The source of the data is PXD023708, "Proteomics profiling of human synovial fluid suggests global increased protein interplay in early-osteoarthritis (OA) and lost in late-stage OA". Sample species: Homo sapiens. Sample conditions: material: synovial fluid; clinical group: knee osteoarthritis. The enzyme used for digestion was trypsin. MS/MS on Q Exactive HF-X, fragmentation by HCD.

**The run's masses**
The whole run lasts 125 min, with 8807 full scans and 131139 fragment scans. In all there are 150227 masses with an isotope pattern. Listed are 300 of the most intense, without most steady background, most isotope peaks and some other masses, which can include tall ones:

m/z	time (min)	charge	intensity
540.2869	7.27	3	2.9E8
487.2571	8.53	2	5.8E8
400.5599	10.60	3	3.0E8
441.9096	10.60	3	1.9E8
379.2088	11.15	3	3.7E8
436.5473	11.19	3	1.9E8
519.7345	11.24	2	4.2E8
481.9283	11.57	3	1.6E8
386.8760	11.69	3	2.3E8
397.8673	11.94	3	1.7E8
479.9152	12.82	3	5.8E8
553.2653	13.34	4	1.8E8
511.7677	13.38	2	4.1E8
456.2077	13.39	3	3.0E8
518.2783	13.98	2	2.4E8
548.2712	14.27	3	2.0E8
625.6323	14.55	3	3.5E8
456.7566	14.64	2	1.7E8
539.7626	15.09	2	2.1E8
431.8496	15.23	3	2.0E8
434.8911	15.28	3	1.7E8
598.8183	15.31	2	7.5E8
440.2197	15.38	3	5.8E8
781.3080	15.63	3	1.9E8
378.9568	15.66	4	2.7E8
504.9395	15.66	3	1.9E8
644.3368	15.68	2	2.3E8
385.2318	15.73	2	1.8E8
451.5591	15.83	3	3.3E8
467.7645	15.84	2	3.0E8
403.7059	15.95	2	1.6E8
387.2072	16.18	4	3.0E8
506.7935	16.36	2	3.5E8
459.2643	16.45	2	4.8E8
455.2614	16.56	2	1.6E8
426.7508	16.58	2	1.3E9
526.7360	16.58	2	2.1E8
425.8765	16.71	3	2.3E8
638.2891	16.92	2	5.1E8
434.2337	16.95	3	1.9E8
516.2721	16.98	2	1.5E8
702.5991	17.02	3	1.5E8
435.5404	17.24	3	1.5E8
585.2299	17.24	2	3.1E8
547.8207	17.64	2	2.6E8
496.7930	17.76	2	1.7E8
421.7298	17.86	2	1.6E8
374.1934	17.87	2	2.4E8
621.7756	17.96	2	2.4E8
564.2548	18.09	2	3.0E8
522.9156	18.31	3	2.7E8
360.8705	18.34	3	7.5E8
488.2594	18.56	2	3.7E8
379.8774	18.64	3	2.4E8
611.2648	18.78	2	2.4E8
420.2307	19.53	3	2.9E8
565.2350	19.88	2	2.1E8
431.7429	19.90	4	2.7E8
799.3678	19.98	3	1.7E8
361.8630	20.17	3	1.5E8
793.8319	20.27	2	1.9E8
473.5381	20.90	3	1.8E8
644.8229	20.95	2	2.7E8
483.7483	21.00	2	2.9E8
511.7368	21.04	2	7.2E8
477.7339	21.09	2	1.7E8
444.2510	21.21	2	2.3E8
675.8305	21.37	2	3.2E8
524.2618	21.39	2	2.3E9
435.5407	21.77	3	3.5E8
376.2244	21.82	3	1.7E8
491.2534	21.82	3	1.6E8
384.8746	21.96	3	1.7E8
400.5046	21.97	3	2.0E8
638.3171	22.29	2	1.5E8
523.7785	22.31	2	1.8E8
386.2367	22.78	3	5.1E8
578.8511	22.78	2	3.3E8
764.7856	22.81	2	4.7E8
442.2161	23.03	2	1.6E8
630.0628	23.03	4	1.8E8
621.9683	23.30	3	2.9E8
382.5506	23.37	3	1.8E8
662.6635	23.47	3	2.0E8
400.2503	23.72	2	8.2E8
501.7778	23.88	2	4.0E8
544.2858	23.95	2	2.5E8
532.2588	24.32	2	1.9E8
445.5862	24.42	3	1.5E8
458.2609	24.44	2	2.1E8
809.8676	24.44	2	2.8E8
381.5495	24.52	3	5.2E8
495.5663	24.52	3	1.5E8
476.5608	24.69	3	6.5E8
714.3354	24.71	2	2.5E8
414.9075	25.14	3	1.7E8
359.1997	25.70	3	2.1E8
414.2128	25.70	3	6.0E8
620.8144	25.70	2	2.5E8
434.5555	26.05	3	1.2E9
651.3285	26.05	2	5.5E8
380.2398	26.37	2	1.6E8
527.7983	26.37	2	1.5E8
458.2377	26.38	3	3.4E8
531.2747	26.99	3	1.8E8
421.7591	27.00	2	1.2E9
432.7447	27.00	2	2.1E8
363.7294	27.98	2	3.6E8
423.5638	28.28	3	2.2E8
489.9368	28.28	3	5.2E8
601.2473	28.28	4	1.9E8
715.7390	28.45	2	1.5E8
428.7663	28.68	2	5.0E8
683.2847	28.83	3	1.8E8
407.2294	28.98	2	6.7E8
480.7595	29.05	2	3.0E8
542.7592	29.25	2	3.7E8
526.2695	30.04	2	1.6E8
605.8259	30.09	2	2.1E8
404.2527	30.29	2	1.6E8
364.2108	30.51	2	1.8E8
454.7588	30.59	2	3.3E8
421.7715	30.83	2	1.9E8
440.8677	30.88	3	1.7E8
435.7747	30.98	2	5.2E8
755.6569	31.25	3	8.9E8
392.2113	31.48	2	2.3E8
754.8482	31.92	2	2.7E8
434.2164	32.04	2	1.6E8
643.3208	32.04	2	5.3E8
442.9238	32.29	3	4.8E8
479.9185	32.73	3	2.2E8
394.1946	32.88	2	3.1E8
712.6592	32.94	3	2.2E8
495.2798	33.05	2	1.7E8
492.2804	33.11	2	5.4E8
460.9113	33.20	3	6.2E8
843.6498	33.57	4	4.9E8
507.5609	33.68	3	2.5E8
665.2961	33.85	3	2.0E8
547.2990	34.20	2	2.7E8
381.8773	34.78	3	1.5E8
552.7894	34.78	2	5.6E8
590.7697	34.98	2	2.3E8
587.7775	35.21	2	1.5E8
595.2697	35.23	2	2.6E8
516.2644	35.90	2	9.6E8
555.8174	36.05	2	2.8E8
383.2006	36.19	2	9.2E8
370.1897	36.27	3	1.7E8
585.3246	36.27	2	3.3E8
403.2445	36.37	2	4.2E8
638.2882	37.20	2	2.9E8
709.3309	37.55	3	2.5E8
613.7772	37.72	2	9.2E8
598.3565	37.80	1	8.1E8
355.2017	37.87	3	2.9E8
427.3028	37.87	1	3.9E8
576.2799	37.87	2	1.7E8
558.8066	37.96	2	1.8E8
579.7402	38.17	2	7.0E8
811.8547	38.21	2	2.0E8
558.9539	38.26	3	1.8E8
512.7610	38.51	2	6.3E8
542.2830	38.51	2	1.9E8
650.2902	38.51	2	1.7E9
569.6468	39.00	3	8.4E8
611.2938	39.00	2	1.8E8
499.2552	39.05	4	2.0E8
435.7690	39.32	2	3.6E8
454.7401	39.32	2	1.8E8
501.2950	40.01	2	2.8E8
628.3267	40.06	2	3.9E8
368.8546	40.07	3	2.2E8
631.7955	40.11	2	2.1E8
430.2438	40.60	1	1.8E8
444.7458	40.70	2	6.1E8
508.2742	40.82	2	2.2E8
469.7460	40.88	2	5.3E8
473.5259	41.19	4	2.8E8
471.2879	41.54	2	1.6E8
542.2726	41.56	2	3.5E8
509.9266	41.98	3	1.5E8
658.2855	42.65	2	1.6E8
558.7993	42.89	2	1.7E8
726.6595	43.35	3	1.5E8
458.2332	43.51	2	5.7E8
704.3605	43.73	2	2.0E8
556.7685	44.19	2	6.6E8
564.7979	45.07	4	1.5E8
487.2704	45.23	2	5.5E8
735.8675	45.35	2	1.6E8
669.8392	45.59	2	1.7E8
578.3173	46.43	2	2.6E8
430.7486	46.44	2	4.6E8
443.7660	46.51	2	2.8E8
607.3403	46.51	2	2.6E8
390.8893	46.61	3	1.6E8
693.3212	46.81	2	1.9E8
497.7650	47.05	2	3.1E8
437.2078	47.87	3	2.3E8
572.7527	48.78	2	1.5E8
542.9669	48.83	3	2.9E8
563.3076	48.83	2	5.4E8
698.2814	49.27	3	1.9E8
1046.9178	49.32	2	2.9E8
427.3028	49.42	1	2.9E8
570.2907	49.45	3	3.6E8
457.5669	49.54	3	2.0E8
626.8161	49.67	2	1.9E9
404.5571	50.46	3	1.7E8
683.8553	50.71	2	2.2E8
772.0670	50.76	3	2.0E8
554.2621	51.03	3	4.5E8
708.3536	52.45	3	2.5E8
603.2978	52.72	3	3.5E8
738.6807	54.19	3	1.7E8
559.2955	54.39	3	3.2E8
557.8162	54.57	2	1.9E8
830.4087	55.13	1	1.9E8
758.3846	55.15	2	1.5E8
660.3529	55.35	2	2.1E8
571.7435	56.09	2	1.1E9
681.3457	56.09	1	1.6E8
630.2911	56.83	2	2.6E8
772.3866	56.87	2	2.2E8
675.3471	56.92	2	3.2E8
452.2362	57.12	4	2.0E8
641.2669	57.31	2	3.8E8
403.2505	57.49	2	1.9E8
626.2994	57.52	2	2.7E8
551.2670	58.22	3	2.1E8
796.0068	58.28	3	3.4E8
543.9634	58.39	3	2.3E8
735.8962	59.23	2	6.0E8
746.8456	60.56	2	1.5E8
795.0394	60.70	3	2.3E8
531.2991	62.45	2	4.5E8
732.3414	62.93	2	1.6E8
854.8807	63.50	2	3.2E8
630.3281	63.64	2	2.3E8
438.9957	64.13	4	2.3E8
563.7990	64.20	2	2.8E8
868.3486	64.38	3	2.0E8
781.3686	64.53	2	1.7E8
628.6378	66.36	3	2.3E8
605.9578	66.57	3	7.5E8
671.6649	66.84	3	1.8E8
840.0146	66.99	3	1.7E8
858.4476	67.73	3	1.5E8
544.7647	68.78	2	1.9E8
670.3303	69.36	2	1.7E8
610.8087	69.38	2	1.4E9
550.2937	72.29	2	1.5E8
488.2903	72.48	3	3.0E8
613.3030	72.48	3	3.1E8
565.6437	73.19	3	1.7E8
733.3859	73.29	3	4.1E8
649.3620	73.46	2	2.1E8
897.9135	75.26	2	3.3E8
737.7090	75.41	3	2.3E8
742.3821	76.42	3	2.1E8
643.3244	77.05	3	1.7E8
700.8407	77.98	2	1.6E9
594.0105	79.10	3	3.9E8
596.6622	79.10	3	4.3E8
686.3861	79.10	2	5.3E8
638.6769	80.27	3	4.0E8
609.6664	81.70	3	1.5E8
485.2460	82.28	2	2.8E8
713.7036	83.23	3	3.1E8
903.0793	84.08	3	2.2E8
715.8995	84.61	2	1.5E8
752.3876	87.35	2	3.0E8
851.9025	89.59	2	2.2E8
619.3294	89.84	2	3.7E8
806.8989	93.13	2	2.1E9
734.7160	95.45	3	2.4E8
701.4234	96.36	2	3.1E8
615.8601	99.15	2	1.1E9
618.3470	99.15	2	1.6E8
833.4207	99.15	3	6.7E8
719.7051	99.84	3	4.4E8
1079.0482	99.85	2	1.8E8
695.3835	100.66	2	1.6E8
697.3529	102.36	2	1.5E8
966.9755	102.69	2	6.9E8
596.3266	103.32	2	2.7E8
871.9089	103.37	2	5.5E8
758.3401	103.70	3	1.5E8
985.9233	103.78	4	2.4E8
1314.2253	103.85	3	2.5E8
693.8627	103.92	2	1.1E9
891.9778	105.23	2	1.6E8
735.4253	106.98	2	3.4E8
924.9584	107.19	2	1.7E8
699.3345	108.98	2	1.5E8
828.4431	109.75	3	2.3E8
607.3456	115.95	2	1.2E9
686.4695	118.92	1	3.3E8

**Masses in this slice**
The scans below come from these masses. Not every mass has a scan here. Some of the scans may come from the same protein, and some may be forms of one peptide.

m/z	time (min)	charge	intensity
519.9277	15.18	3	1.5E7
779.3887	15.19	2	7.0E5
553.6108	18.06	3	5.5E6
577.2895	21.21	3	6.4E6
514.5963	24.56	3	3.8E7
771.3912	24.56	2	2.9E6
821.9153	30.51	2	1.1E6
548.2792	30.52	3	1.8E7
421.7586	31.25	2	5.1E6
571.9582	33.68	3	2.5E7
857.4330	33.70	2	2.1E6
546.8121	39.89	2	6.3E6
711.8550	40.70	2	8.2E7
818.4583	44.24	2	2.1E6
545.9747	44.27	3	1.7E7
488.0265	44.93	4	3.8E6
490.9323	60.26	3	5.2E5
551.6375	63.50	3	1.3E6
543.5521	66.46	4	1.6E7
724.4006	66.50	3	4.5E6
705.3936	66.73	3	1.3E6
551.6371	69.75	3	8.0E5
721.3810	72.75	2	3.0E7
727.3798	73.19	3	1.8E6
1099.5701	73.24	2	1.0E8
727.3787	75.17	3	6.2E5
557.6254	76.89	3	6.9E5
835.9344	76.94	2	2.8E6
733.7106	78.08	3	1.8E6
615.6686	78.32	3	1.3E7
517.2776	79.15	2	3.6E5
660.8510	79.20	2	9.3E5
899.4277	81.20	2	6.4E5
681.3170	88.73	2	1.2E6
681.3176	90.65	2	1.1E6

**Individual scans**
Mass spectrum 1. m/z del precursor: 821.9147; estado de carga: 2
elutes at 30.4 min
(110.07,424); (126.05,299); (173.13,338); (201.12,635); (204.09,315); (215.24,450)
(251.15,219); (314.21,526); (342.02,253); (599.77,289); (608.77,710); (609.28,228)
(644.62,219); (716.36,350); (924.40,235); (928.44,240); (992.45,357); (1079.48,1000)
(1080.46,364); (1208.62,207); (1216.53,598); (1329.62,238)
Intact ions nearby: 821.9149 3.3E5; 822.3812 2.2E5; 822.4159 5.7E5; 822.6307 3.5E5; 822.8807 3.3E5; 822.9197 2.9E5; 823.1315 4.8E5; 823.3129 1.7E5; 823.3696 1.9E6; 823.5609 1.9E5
Best match: TVILHSGSDMVQAER
Certainty: very likely
Alternatives: n/a
Fragment matches:
110.07	Imm-H
173.13	a2
201.12	b2
251.15	internal-LH
314.21	b3
599.77	y11-H2O 2+
608.77	y11 2+
992.45	y9
1079.48	y10
1216.53	y11
1329.62	y12

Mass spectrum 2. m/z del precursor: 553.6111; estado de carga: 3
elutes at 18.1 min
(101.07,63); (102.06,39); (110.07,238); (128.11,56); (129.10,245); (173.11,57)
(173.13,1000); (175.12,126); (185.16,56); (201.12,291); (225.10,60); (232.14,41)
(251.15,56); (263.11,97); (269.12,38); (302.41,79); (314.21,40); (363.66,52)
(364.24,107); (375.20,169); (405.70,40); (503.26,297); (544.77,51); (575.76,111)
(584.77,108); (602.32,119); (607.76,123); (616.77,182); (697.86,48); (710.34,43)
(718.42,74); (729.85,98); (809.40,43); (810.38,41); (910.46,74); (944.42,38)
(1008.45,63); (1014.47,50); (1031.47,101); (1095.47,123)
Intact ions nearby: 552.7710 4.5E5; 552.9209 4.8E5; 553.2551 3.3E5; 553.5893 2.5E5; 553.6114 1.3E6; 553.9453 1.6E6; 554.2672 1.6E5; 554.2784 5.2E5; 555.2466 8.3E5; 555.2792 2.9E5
Against scan 1, the neutral mass is about 16.00 Da heavier. The peaks in common include scan 1's b2 and b3. Moved by the same mass, divided by the ion's charge: scan 1's y9 to 1008.45, y10 to 1095.47, y11 2+ to 616.77.
Best match: TVILHSGSDM(ox)VQAER
Certainty: near certain
Alternatives: n/a
Fragment matches:
101.07	Imm-Q
102.06	Imm-E
110.07	Imm-H
173.13	a2
175.12	y1
201.12	b2
225.10	internal-HS
251.15	internal-LH
314.21	b3
364.24	internal-ILH
375.20	y3
503.26	y4
584.77	y11-CH4SO 2+
602.32	y5
607.76	y11-H2O 2+
616.77	y11 2+
697.86	y13-CH4SO 2+
729.85	y13 2+
910.46	b9
1008.45	y9
1031.47	y10-CH4SO
1095.47	y10

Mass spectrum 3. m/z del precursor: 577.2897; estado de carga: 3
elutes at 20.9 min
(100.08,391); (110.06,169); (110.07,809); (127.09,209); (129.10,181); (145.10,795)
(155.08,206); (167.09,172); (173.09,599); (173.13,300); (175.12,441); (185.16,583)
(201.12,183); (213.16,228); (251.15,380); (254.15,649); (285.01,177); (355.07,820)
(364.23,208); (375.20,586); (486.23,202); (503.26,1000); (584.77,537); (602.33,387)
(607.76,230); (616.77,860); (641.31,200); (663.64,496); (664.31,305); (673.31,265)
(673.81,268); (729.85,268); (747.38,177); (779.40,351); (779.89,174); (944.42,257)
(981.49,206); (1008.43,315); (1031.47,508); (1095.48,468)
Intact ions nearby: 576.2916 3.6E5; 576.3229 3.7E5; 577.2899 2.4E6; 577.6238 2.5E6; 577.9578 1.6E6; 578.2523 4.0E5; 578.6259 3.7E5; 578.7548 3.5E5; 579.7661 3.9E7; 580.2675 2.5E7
Against scan 2, this peptide measures about 71.04 Da heavier. Recurring here: that scan's y1, y3, y4, y5, y9, y10, y11 2+ and y13 2+. Shifted by that mass: that scan's b9 to 981.49 (b10 here).
Best match: ATVILHSGSDM(ox)VQAER
Certainty: near certain
Alternatives: n/a
Fragment matches:
110.07	Imm-H
145.10	a2
155.08	b2-H2O
173.09	b2
173.13	internal-TV-CO
175.12	y1
185.16	internal-VI-CO
201.12	internal-TV
213.16	internal-VI
251.15	internal-LH
254.15	b3-H2O
364.23	internal-ILH
375.20	y3
486.23	y4-NH3
503.26	y4
584.77	y11-CH4SO 2+
602.33	y5
616.77	y11 2+
641.31	y12-CH4SO 2+
664.31	y12-H2O 2+
673.31	y12 2+
673.81	y12 2+ M+1
729.85	y13 2+
981.49	b10
1008.43	y9
1031.47	y10-CH4SO
1095.48	y10

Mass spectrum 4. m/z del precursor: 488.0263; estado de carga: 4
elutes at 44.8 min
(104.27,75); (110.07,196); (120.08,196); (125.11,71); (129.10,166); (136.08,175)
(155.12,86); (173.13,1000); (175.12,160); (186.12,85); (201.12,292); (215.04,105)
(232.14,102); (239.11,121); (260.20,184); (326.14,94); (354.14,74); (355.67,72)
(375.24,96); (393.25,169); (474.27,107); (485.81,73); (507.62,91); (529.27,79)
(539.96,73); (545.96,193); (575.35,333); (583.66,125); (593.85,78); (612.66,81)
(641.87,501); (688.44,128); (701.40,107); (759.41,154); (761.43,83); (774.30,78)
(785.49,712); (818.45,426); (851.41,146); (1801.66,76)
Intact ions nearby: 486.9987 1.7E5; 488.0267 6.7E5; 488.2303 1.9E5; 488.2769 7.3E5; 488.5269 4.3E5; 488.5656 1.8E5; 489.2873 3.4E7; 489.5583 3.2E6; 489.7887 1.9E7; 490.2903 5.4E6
Best match: LSINTHPSQK(cm)PLSITVR
Certainty: likely
Alternatives: n/a
Fragment matches:
110.07	Imm-H
173.13	a2
175.12	y1
201.12	b2
239.11	internal-TH
375.24	y3
393.25	y7 2+
474.27	y12 3+
545.96	y14 3+
575.35	y5
583.66	y15 3+
593.85	y10 2+
612.66	y16 3+
688.44	y6
761.43	y13 2+
785.49	y7
818.45	y14 2+

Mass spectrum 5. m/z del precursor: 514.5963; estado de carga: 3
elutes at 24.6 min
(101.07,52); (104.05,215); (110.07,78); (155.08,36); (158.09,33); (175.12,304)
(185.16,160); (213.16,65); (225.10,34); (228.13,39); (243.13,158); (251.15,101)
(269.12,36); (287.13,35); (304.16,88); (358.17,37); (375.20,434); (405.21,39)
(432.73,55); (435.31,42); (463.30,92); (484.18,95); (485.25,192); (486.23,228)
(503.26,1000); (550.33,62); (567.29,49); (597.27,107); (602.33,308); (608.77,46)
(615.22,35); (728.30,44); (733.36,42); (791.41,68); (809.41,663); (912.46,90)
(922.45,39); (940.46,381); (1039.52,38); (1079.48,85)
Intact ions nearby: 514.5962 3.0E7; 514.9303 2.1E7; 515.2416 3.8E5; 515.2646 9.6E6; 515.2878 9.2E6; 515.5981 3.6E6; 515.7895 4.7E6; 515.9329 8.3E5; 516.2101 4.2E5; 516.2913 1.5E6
Against scan 1, this peptide measures about 101.05 Da lighter. Recurring here: scan 1's y10 and y11 2+. Shifted by that mass: that scan's b3 to 213.16 (b2 here).
Best match: VILHSGSDMVQAER
Certainty: near certain
Alternatives: n/a
Fragment matches:
101.07	Imm-Q
104.05	Imm-M
110.07	Imm-H
158.09	y1-NH3
175.12	y1
185.16	a2
213.16	b2
225.10	internal-HS
228.13	internal-VQ
243.13	y4-H2O 2+
251.15	internal-LH
287.13	y2-NH3
304.16	y2
358.17	y3-NH3
375.20	y3
405.21	b8 2+
435.31	a4
463.30	b4
485.25	y4-H2O
486.23	y4-NH3
503.26	y4
550.33	b5
602.33	y5
608.77	y11 2+
733.36	y6
791.41	b8-H2O
809.41	b8
912.46	a9
922.45	b9-H2O
940.46	b9
1039.52	b10
1079.48	y10

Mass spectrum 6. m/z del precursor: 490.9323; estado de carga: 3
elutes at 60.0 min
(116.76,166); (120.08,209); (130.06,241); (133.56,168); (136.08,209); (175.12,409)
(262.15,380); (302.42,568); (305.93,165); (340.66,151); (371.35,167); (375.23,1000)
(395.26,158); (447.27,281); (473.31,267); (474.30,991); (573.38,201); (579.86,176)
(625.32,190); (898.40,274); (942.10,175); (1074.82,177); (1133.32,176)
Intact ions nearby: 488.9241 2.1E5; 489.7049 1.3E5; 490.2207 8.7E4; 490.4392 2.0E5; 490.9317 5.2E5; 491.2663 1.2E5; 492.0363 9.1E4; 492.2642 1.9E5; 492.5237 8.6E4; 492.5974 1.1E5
Best match: IPIEDGSGEVVLSR
Certainty: very likely
Alternatives: n/a
Fragment matches:
175.12	y1
262.15	y2
375.23	y3
474.30	y4
573.38	y5
625.32	b6
898.40	b9

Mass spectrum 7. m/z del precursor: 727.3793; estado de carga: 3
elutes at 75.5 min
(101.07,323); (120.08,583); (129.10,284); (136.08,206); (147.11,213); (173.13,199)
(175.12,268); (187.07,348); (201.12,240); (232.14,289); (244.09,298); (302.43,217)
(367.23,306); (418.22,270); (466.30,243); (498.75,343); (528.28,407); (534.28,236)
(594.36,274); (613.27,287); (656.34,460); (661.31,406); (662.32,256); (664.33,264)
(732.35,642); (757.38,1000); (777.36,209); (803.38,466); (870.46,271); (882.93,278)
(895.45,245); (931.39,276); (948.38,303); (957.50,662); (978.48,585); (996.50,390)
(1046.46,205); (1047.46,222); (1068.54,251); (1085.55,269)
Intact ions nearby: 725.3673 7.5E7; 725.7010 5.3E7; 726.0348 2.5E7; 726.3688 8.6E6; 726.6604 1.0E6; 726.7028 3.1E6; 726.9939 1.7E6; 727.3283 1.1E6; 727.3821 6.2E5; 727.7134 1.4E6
Best match: VPVAVQGEDTVQSLTQGD(-h2o)GVAK
Certainty: very likely
Alternatives: n/a
Fragment matches:
101.07	Imm-Q
129.10	y1-H2O
147.11	y1
187.07	internal-GE
201.12	y2-NH3
367.23	b4
466.30	b5
528.28	y6
534.28	y11-H2O 2+
594.36	b6
656.34	y7
757.38	y8
870.46	y9
895.45	b9
957.50	y10
978.48	b10-H2O
996.50	b10
1068.54	y11-NH3
1085.55	y11

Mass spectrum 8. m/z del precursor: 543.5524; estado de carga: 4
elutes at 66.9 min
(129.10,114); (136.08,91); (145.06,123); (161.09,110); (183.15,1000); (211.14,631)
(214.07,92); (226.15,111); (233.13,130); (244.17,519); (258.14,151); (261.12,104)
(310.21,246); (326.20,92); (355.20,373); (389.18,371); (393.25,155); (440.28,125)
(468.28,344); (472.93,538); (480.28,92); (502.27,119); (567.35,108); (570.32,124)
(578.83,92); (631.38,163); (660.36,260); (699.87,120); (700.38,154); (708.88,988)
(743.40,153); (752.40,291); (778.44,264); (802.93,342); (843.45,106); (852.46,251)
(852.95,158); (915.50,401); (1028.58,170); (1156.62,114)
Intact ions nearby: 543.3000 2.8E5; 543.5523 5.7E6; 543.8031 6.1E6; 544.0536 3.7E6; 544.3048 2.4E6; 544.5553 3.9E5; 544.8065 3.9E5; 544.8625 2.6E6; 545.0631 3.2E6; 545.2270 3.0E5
Best match: SGIPIVTSPYQIHFTK(cam)TPK
Certainty: likely
Alternatives: n/a
Fragment matches:
129.10	y1-H2O
136.08	Imm-Y
145.06	b2
183.15	internal-IP-CO
211.14	internal-IP
226.15	y2-H2O
233.13	internal-PY-CO
244.17	y2
258.14	b3
261.12	internal-PY
310.21	internal-PIV
355.20	b4
389.18	internal-PYQ
440.28	a5
468.28	b5
472.93	y11 3+
502.27	internal-PYQI
567.35	b6
570.32	y9-NH3 2+
578.83	y9 2+
631.38	y5
660.36	y10 2+
699.87	y11-H2O 2+
700.38	y11-NH3 2+
708.88	y11 2+
743.40	y12-H2O 2+
752.40	y12 2+
778.44	y6
802.93	y13 2+
843.45	y14-H2O 2+
852.46	y14 2+
915.50	y7
1028.58	y8

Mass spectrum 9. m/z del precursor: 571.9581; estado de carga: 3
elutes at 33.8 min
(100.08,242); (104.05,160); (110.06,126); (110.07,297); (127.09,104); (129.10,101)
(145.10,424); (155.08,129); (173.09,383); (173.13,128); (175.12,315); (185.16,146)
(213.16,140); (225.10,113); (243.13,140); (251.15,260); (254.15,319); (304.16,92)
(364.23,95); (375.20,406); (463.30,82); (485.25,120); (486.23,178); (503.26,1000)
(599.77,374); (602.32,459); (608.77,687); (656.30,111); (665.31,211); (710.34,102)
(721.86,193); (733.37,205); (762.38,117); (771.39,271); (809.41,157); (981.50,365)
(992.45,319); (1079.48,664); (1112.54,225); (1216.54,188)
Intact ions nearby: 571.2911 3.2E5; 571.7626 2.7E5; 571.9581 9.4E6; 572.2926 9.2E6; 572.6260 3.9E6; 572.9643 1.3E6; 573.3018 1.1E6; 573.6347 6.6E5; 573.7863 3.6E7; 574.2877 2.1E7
Relative to scan 3, this peptide measures about 15.99 Da lighter. Recurring here: that scan's b2, b10, y1, y3, y4 and y5. Shifted by that mass, divided by the ion's charge: that scan's y9 to 992.45, y10 to 1079.48, y11 2+ to 608.77, y12 2+ to 665.31, y13 2+ to 721.86.
Best match: ATVILHSGSDMVQAER
Certainty: near certain
Alternatives: n/a
Fragment matches:
104.05	Imm-M
110.07	Imm-H
145.10	a2
155.08	b2-H2O
173.09	b2
175.12	y1
185.16	internal-VI-CO
213.16	internal-VI
225.10	internal-HS
243.13	y4-H2O 2+
251.15	internal-LH
254.15	b3-H2O
304.16	y2
364.23	internal-ILH
375.20	y3
463.30	internal-VILH
485.25	y4-H2O
486.23	y4-NH3
503.26	y4
599.77	y11-H2O 2+
602.32	y5
608.77	y11 2+
656.30	y12-H2O 2+
665.31	y12 2+
721.86	y13 2+
733.37	y6
762.38	y14-H2O 2+
771.39	y14 2+
981.50	b10
992.45	y9
1079.48	y10
1112.54	b11
1216.54	y11

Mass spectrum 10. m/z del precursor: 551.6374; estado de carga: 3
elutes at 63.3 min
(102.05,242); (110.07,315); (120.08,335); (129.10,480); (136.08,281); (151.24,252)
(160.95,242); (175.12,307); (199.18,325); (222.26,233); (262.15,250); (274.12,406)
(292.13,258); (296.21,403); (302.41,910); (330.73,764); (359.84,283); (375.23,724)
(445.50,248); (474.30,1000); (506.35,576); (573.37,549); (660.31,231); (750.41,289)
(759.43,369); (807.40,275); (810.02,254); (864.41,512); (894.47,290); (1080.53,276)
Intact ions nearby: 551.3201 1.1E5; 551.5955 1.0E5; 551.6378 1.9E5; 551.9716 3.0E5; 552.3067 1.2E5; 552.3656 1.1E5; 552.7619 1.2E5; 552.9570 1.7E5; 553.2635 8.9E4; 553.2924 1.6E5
Relative to scan 6, the neutral mass is about 182.12 Da heavier. Shared peaks include that scan's y1, y2, y3, y4 and y5. Shifted by that mass: that scan's b9 to 1080.53 (b10 here).
Best match: (+26)-RIPIEDGSGEVVLSR
Certainty: likely
Alternatives: n/a
Fragment matches:
102.05	Imm-E
175.12	y1
262.15	y2
296.21	b2
375.23	y3
474.30	y4
506.35	b4
573.37	y5
750.41	b6
759.43	y7
894.47	b8
1080.53	b10

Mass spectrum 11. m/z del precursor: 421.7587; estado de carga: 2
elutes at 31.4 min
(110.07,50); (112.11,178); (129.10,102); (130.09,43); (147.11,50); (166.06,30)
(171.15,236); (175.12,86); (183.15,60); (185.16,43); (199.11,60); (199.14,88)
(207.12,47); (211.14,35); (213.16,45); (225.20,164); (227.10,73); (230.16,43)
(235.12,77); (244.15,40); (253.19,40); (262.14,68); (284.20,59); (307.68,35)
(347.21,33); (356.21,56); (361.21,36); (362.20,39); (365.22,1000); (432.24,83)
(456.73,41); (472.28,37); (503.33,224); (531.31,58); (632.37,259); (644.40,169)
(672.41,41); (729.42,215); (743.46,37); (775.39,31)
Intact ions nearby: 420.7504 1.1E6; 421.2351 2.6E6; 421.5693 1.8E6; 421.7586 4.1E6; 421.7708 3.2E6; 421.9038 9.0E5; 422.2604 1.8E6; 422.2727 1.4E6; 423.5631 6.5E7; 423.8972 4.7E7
Best match: LPESLKR
Certainty: likely
Alternatives: IPETVRK (long shot)
More than one peptide fits the precursor and some of the fragments.
Fragment matches, assuming the first:
175.12	y1
183.15	a2
199.11	internal-PE-CO
211.14	b2
227.10	internal-PE
307.68	y5-H2O 2+
356.21	y6-H2O 2+
365.22	y6 2+
503.33	y4
632.37	y5
729.42	y6

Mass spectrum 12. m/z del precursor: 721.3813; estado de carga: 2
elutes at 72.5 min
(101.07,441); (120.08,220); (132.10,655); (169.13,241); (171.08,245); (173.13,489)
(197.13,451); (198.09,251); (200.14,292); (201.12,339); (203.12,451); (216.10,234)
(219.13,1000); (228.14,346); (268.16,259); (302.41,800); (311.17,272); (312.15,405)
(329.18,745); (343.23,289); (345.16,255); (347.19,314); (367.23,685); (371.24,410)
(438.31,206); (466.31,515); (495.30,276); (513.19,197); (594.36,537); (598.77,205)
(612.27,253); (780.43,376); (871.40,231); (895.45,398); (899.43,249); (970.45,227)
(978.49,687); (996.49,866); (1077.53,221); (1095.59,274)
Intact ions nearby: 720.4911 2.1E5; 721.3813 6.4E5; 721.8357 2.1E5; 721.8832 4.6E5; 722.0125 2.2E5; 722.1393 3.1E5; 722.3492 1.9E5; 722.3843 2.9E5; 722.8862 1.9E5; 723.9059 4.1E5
Compared with scan 7, this peptide measures about 738.37 Da lighter. Recurring here: that scan's b4, b5, b6, b9 and b10. Moved by the same mass: that scan's y10 to 219.13 (y2 here).
Best match: VPVAVQGEDTVQSL
Certainty: near certain
Alternatives: n/a
Fragment matches:
101.07	Imm-Q
132.10	y1
169.13	a2
197.13	b2
198.09	internal-QS-H2O
200.14	internal-VQ-CO
201.12	y2-H2O
216.10	internal-QS
219.13	y2
228.14	internal-VQ
268.16	internal-PVA
329.18	y3-H2O
347.19	y3
367.23	b4
438.31	a5
466.31	b5
495.30	internal-PVAVQ
594.36	b6
780.43	b8
895.45	b9
978.49	b10-H2O
996.49	b10

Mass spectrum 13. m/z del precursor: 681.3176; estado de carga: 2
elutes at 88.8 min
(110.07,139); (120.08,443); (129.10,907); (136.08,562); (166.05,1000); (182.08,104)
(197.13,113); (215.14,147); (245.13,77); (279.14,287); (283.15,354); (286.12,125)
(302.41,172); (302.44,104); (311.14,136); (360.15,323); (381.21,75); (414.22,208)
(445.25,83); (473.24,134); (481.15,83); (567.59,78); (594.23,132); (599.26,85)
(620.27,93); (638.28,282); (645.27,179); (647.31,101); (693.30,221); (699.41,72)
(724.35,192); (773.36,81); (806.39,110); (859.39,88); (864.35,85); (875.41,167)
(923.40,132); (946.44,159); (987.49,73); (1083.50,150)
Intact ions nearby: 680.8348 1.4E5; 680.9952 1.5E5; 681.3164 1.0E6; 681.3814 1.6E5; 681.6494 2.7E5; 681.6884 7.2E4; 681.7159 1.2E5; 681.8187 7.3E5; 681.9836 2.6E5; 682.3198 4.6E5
Best match: YFKPGMPFDLM(ox)
Certainty: near certain
Alternatives: n/a
Fragment matches:
120.08	Imm-F
136.08	Imm-Y
166.05	y1
215.14	y2-CH4SO
245.13	internal-PF
279.14	y2
283.15	a2
286.12	internal-PGM
311.14	b2
360.15	internal-PFD
414.22	internal-KPGM
473.24	internal-PFDL
620.27	y5-H2O
638.28	y5
645.27	internal-PGMPFD
724.35	b6
923.40	y8
987.49	y9-CH4SO
1083.50	b9

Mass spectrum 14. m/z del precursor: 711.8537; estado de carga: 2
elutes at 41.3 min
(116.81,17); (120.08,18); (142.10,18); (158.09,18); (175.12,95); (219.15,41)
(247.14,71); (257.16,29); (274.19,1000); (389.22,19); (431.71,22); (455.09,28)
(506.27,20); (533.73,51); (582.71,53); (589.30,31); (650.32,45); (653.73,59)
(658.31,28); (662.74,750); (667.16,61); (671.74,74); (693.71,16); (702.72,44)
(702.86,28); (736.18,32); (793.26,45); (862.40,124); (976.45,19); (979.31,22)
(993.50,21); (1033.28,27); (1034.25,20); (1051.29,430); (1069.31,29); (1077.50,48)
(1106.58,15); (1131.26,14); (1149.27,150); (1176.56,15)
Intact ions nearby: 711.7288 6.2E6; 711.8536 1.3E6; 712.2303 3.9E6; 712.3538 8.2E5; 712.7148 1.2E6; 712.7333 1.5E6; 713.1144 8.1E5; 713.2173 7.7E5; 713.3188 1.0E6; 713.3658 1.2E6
Best match: VFVTNPDGSPAYR
Certainty: near certain
Alternatives: n/a
Fragment matches:
120.08	Imm-F
158.09	y1-NH3
175.12	y1
219.15	a2
247.14	b2
431.71	y8 2+
506.27	y4
650.32	y6
862.40	y8
976.45	y9
1077.50	y10
1176.56	y11

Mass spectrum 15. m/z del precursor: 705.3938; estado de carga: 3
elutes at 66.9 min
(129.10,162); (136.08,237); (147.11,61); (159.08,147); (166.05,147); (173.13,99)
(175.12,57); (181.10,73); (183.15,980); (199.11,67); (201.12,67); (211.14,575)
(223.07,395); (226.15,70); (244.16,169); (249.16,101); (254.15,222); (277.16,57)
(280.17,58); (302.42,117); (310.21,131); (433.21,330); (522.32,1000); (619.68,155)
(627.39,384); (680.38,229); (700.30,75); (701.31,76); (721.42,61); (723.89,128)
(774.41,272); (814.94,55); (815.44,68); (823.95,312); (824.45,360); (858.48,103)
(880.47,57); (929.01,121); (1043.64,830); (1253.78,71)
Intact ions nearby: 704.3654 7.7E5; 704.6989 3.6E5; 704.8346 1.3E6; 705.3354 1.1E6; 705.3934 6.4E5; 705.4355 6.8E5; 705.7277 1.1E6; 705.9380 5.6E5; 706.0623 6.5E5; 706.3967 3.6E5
Best match: SGIPIVTSPYQIHFTKTPK
Certainty: near certain
Alternatives: n/a
Fragment matches:
129.10	y1-H2O
136.08	Imm-Y
147.11	y1
226.15	y2-H2O
244.16	y2
310.21	internal-PIV
619.68	y16 3+
680.38	y11 2+
721.42	y6
723.89	y12 2+
774.41	y13 2+
814.94	y14-H2O 2+
815.44	y14-NH3 2+
823.95	y14 2+
824.45	y14 2+ M+1
858.48	y7
929.01	y16 2+

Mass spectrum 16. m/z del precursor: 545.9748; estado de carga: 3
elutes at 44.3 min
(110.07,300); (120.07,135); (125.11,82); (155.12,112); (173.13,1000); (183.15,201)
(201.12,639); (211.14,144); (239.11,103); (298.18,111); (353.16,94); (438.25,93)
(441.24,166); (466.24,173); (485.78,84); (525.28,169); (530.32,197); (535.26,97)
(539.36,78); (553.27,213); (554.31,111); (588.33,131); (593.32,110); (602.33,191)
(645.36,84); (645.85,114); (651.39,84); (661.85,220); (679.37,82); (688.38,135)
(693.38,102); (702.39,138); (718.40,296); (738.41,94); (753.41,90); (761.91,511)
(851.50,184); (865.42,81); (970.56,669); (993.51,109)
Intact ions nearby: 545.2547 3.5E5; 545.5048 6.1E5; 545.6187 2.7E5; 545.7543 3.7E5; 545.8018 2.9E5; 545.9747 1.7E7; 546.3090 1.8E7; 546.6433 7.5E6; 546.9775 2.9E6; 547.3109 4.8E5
Best match: LSINTHPSQKPLSIT
Certainty: near certain
Alternatives: n/a
Fragment matches:
110.07	Imm-H
120.07	y1
173.13	a2
183.15	internal-PL-CO
201.12	b2
211.14	internal-PL
239.11	internal-TH
298.18	internal-PLS
353.16	internal-NTH
441.24	internal-PSQK
466.24	internal-INTH
485.78	y9 2+
530.32	y5
554.31	y10 2+
593.32	b11-H2O 2+
602.33	b11 2+
661.85	y12 2+
693.38	b13-H2O 2+
702.39	b13 2+
718.40	y13 2+
761.91	y14 2+
970.56	y9

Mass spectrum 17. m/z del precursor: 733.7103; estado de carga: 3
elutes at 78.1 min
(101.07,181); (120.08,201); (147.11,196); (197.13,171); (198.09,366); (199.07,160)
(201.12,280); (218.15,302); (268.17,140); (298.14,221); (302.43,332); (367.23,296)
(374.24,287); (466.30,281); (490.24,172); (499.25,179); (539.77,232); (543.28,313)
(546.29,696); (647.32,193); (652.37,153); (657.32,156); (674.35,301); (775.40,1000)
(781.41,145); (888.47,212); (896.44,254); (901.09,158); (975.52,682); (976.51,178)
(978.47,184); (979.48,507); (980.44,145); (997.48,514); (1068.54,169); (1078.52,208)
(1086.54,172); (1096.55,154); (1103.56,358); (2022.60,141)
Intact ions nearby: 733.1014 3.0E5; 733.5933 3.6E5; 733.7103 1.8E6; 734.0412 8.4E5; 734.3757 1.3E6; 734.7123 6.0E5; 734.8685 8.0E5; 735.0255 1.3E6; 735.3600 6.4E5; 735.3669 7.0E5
Relative to scan 7, this peptide measures about 18.99 Da heavier. Shared peaks include that scan's b4, b5 and y1.
Best match: VPVAVQ(deam)GEDTVQSLTQGDGVAK
Certainty: very likely
Alternatives: PVVAVQ(deam)GEDTVQSLTQGDGVAK (long shot)
These differ by one swap of neighbours.
Fragment matches, assuming the first:
101.07	Imm-Q
147.11	y1
197.13	b2
201.12	y2-NH3
218.15	y2
268.17	internal-PVA
367.23	b4
374.24	y4
466.30	b5
543.28	y11-H2O 2+
546.29	y6
652.37	b7
657.32	y7-NH3
674.35	y7
775.40	y8
781.41	b8
888.47	y9
896.44	b9
975.52	y10
979.48	b10-H2O
980.44	b10-NH3
997.48	b10
1078.52	b11-H2O
1086.54	y11-NH3
1096.55	b11
1103.56	y11

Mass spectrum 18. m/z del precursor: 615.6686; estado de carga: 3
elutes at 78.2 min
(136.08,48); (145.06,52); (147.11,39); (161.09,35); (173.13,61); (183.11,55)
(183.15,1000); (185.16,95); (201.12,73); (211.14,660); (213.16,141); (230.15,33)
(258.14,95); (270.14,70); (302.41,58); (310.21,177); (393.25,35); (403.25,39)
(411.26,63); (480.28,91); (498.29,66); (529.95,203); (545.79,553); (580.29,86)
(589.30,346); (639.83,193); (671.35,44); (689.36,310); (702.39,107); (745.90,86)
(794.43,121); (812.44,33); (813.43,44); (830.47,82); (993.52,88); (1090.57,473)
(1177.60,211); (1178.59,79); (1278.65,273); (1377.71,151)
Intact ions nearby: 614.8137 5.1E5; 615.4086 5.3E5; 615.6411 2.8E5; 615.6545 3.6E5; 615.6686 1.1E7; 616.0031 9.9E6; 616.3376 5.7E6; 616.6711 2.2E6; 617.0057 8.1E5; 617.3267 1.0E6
Against scan 15, this peptide measures about 269.18 Da lighter. Shared peaks include that scan's y1. Shifted by that mass, divided by the ion's charge: scan 15's y7 to 589.30 (y4 here), y11 2+ to 545.79 (y8 2+ here), y13 2+ to 639.83 (y10 2+ here), y14 2+ to 689.36 (y11 2+ here), y16 2+ to 794.43 (y13 2+ here).
Best match: SGIPIVTSPYQIH(cam)FTK
Certainty: likely
Alternatives: n/a
Fragment matches:
136.08	Imm-Y
145.06	b2
147.11	y1
173.13	internal-VT-CO
183.11	internal-VT-H2O
183.15	internal-IP-CO
185.16	internal-IV-CO
201.12	internal-VT
211.14	internal-IP
213.16	internal-IV
230.15	a3
258.14	b3
310.21	internal-PIV
411.26	internal-PIVT
498.29	internal-PIVTS
529.95	y13 3+
545.79	y8 2+
580.29	y9-H2O 2+
589.30	y4
639.83	y10 2+
689.36	y11 2+
702.39	y5
745.90	y12 2+
794.43	y13 2+
812.44	y6-H2O
813.43	y6-NH3
993.52	y7
1090.57	y8
1177.60	y9
1278.65	y10
1377.71	y11

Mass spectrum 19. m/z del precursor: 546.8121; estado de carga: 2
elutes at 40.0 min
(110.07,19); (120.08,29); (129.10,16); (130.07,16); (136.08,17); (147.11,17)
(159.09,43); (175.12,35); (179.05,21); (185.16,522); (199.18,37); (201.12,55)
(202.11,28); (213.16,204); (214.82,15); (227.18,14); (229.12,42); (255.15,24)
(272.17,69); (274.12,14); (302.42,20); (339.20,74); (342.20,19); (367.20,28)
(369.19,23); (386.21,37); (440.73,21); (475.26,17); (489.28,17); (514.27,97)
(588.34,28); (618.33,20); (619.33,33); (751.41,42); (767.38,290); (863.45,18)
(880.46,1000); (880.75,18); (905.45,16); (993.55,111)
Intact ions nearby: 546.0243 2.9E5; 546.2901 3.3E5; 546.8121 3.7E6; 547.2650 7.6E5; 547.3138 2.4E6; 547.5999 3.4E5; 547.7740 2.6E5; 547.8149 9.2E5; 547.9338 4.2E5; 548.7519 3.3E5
Best match: VLLD(-h2o)GVQNPR
Certainty: very likely
Alternatives: n/a
Fragment matches:
175.12	y1
185.16	a2
199.18	internal-LL-CO
213.16	b2
227.18	internal-LL
255.15	y2-NH3
272.17	y2
367.20	internal-LD(-h2o)GV
369.19	y3-NH3
386.21	y3
440.73	y8 2+
514.27	y4
767.38	y7
863.45	y8-NH3
880.46	y8
993.55	y9

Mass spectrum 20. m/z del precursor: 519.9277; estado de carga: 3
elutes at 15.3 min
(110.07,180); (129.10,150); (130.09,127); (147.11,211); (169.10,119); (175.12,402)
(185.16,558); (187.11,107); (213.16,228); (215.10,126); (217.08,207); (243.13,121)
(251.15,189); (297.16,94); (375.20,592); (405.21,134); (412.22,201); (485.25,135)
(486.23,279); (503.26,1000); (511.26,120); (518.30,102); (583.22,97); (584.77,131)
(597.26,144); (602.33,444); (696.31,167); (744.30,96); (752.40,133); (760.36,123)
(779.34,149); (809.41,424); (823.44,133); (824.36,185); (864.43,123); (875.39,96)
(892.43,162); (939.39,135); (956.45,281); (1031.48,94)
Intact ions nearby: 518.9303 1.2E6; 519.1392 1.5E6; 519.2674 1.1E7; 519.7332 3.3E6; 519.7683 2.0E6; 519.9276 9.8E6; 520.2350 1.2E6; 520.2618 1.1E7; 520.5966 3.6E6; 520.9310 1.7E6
Compared with scan 5, this peptide measures about 15.99 Da heavier. Shared peaks include that scan's b2, b8, b8 2+, y1, y3, y4 and y5. Moved by the same mass: that scan's b9 to 956.45.
Best match: VILHSGSDM(ox)VQAER
Certainty: very likely
Alternatives: n/a
Fragment matches:
110.07	Imm-H
175.12	y1
185.16	a2
213.16	b2
243.13	y4-H2O 2+
251.15	internal-LH
375.20	y3
405.21	b8 2+
485.25	y4-H2O
486.23	y4-NH3
503.26	y4
602.33	y5
809.41	b8
956.45	b9
1031.48	y10-CH4SO

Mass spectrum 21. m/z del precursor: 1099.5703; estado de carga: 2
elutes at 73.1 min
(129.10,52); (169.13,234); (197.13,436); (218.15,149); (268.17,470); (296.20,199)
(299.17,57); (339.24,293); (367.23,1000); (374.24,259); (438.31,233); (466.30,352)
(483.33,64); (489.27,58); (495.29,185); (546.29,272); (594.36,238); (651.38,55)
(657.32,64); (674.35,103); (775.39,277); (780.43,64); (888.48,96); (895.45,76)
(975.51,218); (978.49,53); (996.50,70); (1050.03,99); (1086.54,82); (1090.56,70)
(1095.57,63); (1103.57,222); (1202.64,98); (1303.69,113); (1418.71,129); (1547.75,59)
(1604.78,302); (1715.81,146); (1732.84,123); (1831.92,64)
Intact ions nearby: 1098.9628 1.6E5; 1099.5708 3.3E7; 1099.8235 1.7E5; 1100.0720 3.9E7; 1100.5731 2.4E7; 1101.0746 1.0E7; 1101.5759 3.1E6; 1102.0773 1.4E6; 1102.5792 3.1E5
Compared with scan 17, this peptide measures about 0.98 Da lighter. The peaks in common include scan 17's y2, y4, y6, y7, y8, y9, y10 and y11. Moved by the same mass: that scan's b7 to 651.38, b8 to 780.43, b9 to 895.45, b10 to 996.50, b11 to 1095.57.
Best match: VPVAVQGEDTVQSLTQGDGVAK
Certainty: near certain
Alternatives: n/a
Fragment matches:
129.10	y1-H2O
169.13	a2
197.13	b2
218.15	y2
268.17	internal-PVA
296.20	b3
299.17	internal-AVQ
339.24	a4
367.23	b4
374.24	y4
438.31	a5
466.30	b5
489.27	y5
495.29	internal-PVAVQ
546.29	y6
594.36	b6
651.38	b7
657.32	y7-NH3
674.35	y7
775.39	y8
780.43	b8
888.48	y9
895.45	b9
975.51	y10
978.49	b10-H2O
996.50	b10
1050.03	y21 2+
1086.54	y11-NH3
1090.56	parent-H2O 2+
1095.57	b11
1103.57	y11
1202.64	y12
1303.69	y13
1418.71	y14
1547.75	y15
1604.78	y16
1715.81	y17-NH3
1732.84	y17

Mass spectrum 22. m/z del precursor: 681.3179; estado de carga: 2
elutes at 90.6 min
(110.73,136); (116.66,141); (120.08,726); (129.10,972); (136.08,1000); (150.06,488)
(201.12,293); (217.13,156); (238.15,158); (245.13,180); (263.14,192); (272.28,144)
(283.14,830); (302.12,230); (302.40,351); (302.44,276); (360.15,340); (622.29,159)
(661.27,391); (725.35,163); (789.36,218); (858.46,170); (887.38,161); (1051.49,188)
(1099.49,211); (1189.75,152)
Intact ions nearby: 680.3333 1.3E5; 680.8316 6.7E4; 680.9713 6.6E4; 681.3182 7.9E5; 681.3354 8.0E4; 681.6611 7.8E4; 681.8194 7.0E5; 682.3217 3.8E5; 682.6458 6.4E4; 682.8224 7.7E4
Best match: YFKPGM(ox)PFDLM
Certainty: toss-up
Alternatives: YFKP(ox)GMPFDLM (long shot)
These differ only in where the modification sits.
Fragment matches, assuming the first:
120.08	Imm-F
136.08	Imm-Y
150.06	y1
217.13	internal-PF-CO
245.13	internal-PF
263.14	y2
283.14	a2
302.12	internal-PGM(ox)
360.15	y3-H2O
622.29	y5
661.27	internal-PGM(ox)PFD
1051.49	y9
1099.49	b9

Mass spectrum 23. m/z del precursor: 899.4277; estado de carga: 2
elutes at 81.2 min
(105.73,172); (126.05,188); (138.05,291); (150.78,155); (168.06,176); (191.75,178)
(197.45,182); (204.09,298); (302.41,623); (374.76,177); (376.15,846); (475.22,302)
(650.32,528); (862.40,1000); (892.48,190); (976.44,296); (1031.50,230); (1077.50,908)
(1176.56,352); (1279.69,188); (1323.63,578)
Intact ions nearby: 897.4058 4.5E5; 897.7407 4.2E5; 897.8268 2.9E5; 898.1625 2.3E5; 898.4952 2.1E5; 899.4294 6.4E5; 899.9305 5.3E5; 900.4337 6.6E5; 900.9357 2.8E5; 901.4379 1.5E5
Compared with scan 14, this peptide measures about 375.15 Da heavier. The peaks in common include that scan's y6, y8, y9, y10 and y11.
Best match: DLM(ox)VFVTNPDGSPAYR
Certainty: very likely
Alternatives: n/a
Fragment matches:
376.15	b3
475.22	b4
650.32	y6
862.40	y8
976.44	y9
1077.50	y10
1176.56	y11
1323.63	y12

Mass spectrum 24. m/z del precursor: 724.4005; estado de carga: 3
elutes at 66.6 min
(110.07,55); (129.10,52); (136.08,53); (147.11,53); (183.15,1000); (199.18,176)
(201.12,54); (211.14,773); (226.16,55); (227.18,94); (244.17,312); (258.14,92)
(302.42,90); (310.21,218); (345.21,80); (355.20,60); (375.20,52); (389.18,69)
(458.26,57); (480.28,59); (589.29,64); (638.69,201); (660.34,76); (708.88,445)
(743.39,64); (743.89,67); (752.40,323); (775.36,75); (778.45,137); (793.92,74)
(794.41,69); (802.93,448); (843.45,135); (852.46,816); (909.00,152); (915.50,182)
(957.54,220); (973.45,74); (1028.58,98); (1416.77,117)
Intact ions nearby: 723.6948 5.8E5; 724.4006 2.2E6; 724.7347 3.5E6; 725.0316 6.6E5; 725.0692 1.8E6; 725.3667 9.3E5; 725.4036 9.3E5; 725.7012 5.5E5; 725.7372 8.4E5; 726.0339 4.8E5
Compared with scan 15, this peptide measures about 57.02 Da heavier. Recurring here: scan 15's y1 and y2. Shifted by that mass, divided by the ion's charge: scan 15's y6 to 778.45, y7 to 915.50, y11 2+ to 708.88, y12 2+ to 752.40, y13 2+ to 802.93.
Best match: SGIPIVTSPYQIHFTK(cam)TPK
Certainty: likely
Alternatives: n/a
Fragment matches:
110.07	Imm-H
129.10	y1-H2O
136.08	Imm-Y
147.11	y1
183.15	internal-IP-CO
201.12	internal-VT
211.14	internal-IP
226.16	y2-H2O
244.17	y2
258.14	b3
310.21	internal-PIV
345.21	y3
355.20	b4
389.18	internal-PYQ
458.26	y7 2+
638.69	y16 3+
708.88	y11 2+
743.39	y12-H2O 2+
743.89	y12-NH3 2+
752.40	y12 2+
778.45	y6
793.92	y13-H2O 2+
794.41	y13-NH3 2+
802.93	y13 2+
843.45	y14-H2O 2+
852.46	y14 2+
909.00	y15 2+
915.50	y7
957.54	y16 2+
1028.58	y8
1416.77	y11

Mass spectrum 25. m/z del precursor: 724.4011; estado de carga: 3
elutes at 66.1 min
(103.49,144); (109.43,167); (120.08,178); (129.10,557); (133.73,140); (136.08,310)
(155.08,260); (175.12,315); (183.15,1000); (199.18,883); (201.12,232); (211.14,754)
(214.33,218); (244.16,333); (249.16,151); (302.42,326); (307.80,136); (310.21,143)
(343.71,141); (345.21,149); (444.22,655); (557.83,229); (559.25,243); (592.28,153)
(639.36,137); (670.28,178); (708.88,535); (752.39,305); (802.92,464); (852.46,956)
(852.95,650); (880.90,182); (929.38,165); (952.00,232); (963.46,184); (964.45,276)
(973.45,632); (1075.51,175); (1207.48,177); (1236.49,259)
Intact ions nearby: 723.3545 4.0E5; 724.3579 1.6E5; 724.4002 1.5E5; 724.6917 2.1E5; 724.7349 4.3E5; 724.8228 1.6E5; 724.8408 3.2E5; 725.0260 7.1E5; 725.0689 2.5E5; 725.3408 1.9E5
Best match: SGIPIVTSPYQIHFTK(cam)TPK
Certainty: long shot
Alternatives: SGIPIVTSPYQIH(cam)FTKTPK (long shot)
These differ only in where the modification sits.
Fragment matches, assuming the first:
120.08	Imm-F
129.10	y1-H2O
136.08	Imm-Y
244.16	y2
310.21	internal-PIV
345.21	y3
708.88	y11 2+
752.39	y12 2+
802.92	y13 2+
852.46	y14 2+

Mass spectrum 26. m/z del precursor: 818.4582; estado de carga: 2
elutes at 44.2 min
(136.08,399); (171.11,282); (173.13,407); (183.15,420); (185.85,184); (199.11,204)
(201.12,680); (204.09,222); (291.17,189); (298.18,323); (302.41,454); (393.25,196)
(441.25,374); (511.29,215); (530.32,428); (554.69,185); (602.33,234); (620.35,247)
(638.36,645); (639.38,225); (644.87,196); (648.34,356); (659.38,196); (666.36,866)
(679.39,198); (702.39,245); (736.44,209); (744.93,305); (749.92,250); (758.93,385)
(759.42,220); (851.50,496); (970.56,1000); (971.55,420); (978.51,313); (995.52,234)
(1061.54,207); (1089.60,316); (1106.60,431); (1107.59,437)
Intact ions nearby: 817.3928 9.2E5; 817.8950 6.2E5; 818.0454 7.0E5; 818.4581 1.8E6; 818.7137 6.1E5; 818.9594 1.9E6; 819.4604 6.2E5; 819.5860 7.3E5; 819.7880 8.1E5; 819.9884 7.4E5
The same neutral mass as scan 16, at another charge and at about the same time. Recurring here: that scan's b2, b13 2+, y5 and y9.
Best match: LSINTHPSQKPLSIT
Certainty: near certain
Alternatives: n/a
Fragment matches:
173.13	a2
201.12	b2
298.18	internal-PLS
441.25	internal-PSQK
511.29	b5-H2O
530.32	y5
638.36	a6
648.34	b6-H2O
666.36	b6
702.39	b13 2+
749.92	b14-H2O 2+
758.93	b14 2+
970.56	y9
1106.60	b10
1107.59	b10 M+1

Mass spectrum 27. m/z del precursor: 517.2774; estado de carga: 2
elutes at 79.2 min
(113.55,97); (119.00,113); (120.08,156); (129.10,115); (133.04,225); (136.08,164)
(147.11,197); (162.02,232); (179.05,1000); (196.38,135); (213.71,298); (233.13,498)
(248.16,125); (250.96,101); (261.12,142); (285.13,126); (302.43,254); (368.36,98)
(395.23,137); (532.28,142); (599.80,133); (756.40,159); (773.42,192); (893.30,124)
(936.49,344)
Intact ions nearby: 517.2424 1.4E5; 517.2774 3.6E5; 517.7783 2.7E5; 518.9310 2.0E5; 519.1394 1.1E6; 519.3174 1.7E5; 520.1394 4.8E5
Best match: PYQIHFTK
Certainty: near certain
Alternatives: n/a
Fragment matches:
120.08	Imm-F
129.10	y1-H2O
136.08	Imm-Y
147.11	y1
233.13	a2
248.16	y2
261.12	b2
285.13	internal-HF
395.23	y3
532.28	y4
756.40	y6-NH3
773.42	y6
936.49	y7

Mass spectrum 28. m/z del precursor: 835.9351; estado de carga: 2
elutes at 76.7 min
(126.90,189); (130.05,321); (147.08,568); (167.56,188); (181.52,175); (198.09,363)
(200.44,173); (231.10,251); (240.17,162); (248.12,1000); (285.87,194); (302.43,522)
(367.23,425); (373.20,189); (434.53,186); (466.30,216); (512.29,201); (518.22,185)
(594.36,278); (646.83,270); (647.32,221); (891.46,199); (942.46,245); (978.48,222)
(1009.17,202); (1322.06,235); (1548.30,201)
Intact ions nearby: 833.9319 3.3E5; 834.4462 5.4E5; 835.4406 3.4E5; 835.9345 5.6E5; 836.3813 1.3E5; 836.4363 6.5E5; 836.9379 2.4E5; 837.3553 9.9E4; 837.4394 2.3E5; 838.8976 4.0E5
Compared with scan 12, the neutral mass is about 229.11 Da heavier. Shared peaks include scan 12's b4, b5 and b6.
Best match: VPVAVQGEDTVQSLTQ
Certainty: very likely
Alternatives: n/a
Fragment matches:
130.05	y1-NH3
147.08	y1
231.10	y2-NH3
248.12	y2
367.23	b4
466.30	b5
594.36	b6
978.48	b10-H2O

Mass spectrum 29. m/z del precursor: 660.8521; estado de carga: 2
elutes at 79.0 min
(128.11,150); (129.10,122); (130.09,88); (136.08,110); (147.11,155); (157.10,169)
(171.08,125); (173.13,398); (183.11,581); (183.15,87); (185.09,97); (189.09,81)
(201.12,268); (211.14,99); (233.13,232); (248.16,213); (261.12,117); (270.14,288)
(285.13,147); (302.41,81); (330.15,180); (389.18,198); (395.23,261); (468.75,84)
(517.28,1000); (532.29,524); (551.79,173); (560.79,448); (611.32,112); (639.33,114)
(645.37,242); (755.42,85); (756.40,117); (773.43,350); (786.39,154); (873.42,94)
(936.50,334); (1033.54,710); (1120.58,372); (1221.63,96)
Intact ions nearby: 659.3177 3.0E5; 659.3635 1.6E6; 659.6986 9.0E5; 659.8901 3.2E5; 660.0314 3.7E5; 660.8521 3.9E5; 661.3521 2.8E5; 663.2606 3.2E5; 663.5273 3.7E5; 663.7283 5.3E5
Relative to scan 27, the neutral mass is about 287.15 Da heavier. The peaks in common include scan 27's y1, y2, y3, y4, y6 and y7.
Best match: VTSPYQIHFTK
Certainty: near certain
Alternatives: n/a
Fragment matches:
129.10	y1-H2O
130.09	y1-NH3
136.08	Imm-Y
147.11	y1
157.10	internal-SP-CO
171.08	internal-TS-H2O
173.13	a2
183.11	b2-H2O
185.09	internal-SP
189.09	internal-TS
201.12	b2
233.13	internal-PY-CO
248.16	y2
261.12	internal-PY
270.14	b3-H2O
285.13	internal-HF
389.18	internal-PYQ
395.23	y3
468.75	y7 2+
517.28	y8 2+
532.29	y4
551.79	y9-H2O 2+
560.79	y9 2+
611.32	y10 2+
639.33	internal-PYQIH
645.37	y5
755.42	y6-H2O
756.40	y6-NH3
773.43	y6
786.39	internal-PYQIHF
936.50	y7
1033.54	y8
1120.58	y9
1221.63	y10

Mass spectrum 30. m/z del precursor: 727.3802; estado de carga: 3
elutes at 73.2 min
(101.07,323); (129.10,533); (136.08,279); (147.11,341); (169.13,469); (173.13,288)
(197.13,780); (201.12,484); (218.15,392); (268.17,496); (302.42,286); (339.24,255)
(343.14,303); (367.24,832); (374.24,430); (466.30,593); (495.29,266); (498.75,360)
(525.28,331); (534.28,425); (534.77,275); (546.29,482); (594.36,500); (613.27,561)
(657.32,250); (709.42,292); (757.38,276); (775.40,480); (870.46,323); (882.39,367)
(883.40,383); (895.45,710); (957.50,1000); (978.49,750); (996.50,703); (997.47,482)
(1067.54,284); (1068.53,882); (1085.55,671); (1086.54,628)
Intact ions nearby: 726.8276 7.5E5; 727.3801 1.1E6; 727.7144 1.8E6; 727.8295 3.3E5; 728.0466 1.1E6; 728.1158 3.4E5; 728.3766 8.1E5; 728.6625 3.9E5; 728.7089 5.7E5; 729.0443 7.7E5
Same precursor as scan 7, but 2 min earlier. A modification may sit on another residue here, which would move the fragments between the two sites. The peaks in common include that scan's b4, b5, b6, b9, b10, y1, y10 and y11.
Best match: VPVAVQGEDTVQS(-h2o)LTQGDGVAK
Certainty: toss-up
Alternatives: VPVAVQGEDTVQSLT(-h2o)QGDGVAK (long shot)
These differ only in where the modification sits.
Fragment matches, assuming the first:
101.07	Imm-Q
129.10	y1-H2O
147.11	y1
169.13	a2
197.13	b2
201.12	y2-NH3
218.15	y2
268.17	internal-PVA
339.24	a4
367.24	b4
374.24	y4
466.30	b5
495.29	internal-PVAVQ
534.28	y11-H2O 2+
534.77	y11-NH3 2+
546.29	y6
594.36	b6
657.32	y7-NH3
757.38	y8-H2O
775.40	y8
870.46	y9-H2O
895.45	b9
957.50	y10
978.49	b10-H2O
996.50	b10
1067.54	y11-H2O
1068.53	y11-NH3
1085.55	y11

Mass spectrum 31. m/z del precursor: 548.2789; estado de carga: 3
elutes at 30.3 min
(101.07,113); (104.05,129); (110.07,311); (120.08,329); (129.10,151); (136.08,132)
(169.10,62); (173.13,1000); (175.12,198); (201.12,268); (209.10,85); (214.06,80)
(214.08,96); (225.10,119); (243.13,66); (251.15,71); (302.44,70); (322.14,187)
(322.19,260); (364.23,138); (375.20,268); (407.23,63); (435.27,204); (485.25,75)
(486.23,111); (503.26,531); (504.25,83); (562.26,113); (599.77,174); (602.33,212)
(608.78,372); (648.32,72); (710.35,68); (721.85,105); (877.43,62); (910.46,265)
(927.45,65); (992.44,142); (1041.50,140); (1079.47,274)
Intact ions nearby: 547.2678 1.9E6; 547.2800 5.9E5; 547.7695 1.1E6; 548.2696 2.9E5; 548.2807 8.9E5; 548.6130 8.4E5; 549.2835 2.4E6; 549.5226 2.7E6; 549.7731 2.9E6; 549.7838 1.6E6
The same neutral mass as scan 1, in a different charge state and at about the same time. The peaks in common include that scan's b2, y9, y10 and y11 2+.
Best match: TVILHSGSDMVQAER
Certainty: near certain
Alternatives: n/a
Fragment matches:
101.07	Imm-Q
104.05	Imm-M
110.07	Imm-H
173.13	a2
175.12	y1
201.12	b2
225.10	internal-HS
243.13	y4-H2O 2+
251.15	internal-LH
364.23	internal-ILH
375.20	y3
485.25	y4-H2O
486.23	y4-NH3
503.26	y4
599.77	y11-H2O 2+
602.33	y5
608.78	y11 2+
721.85	y13 2+
910.46	b9
992.44	y9
1041.50	b10
1079.47	y10

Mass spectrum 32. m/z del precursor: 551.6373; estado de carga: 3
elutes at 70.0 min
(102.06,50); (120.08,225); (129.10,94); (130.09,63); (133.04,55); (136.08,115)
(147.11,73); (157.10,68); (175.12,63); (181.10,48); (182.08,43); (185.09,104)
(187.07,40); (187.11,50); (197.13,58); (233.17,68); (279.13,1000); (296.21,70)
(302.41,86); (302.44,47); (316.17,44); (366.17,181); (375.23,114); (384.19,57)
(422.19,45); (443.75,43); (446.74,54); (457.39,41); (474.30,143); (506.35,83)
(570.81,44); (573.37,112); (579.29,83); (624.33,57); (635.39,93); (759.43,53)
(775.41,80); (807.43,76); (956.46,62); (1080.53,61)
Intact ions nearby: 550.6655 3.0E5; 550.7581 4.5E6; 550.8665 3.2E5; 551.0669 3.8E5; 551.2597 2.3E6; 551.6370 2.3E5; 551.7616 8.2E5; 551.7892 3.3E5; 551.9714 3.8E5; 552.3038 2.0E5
Compared with scan 6, this peptide measures about 182.12 Da heavier. Recurring here: scan 6's y1, y3, y4 and y5. Moved by the same mass: scan 6's b6 to 807.43 (b7 here), b9 to 1080.53 (b10 here).
Best match: (+26)-RIPIEDGSGEVVLSR
Certainty: very likely
Alternatives: n/a
Fragment matches:
102.06	Imm-E
175.12	y1
197.13	b3 2+
296.21	b2
375.23	y3
474.30	y4
506.35	b4
573.37	y5
635.39	b5
759.43	y7
807.43	b7
1080.53	b10

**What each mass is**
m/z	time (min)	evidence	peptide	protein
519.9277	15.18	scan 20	VILHSGSDM(ox)VQAER	C3
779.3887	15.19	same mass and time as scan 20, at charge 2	VILHSGSDM(ox)VQAER	C3
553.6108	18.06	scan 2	TVILHSGSDM(ox)VQAER	C3
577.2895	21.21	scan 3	ATVILHSGSDM(ox)VQAER	C3
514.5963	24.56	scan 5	VILHSGSDMVQAER	C3
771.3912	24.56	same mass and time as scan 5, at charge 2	VILHSGSDMVQAER	C3
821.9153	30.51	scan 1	TVILHSGSDMVQAER	C3
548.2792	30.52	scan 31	TVILHSGSDMVQAER	C3
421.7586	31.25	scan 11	LPESLKR (uncertain)	C3, if the peptide is right
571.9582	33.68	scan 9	ATVILHSGSDMVQAER	C3
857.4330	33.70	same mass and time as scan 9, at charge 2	ATVILHSGSDMVQAER	C3
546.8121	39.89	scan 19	VLLD(-h2o)GVQNPR	C3
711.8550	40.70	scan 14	VFVTNPDGSPAYR	C3
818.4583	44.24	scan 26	LSINTHPSQKPLSIT	C3
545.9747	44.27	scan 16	LSINTHPSQKPLSIT	C3
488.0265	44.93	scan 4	LSINTHPSQK(cm)PLSITVR (uncertain)	C3, if the peptide is right
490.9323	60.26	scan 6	IPIEDGSGEVVLSR	C3
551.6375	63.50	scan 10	(+26)-RIPIEDGSGEVVLSR (uncertain)	C3, if the peptide is right
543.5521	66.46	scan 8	SGIPIVTSPYQIHFTK(cam)TPK (uncertain)	C3, if the peptide is right
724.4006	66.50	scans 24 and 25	SGIPIVTSPYQIHFTK(cam)TPK (uncertain)	C3, if the peptide is right
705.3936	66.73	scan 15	SGIPIVTSPYQIHFTKTPK	C3
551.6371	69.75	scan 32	(+26)-RIPIEDGSGEVVLSR	C3
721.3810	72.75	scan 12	VPVAVQGEDTVQSL	C3
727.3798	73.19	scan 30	VPVAVQGEDTVQS(-h2o)LTQGDGVAK (uncertain)	C3, if the peptide is right
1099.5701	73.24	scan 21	VPVAVQGEDTVQSLTQGDGVAK	C3
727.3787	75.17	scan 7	VPVAVQGEDTVQSLTQGD(-h2o)GVAK	C3
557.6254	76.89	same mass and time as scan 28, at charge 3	VPVAVQGEDTVQSLTQ	C3
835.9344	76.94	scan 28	VPVAVQGEDTVQSLTQ	C3
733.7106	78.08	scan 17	VPVAVQ(deam)GEDTVQSLTQGDGVAK	C3
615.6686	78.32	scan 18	SGIPIVTSPYQIH(cam)FTK (uncertain)	C3, if the peptide is right
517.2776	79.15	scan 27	PYQIHFTK	C3
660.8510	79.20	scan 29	VTSPYQIHFTK	C3
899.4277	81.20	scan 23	DLM(ox)VFVTNPDGSPAYR	C3
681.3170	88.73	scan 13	YFKPGMPFDLM(ox)	C3
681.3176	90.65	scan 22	YFKPGM(ox)PFDLM (only a guess)	C3, if the peptide is right

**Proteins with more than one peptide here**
- Scans 1, 2, 3, 5, 6, 7, 9, 12, 13, 14, 15, 16, 17, 19, 20, 21, 23, 26, 27, 28, 29, 31 and 32: 16 peptides of Complement C3 (C3, P01024). These scans cover residues 290-304, 306-315 and 328-423 of its 1663 residues. Scans 4, 8, 10, 11, 18, 22, 24, 25 and 30 may belong here too.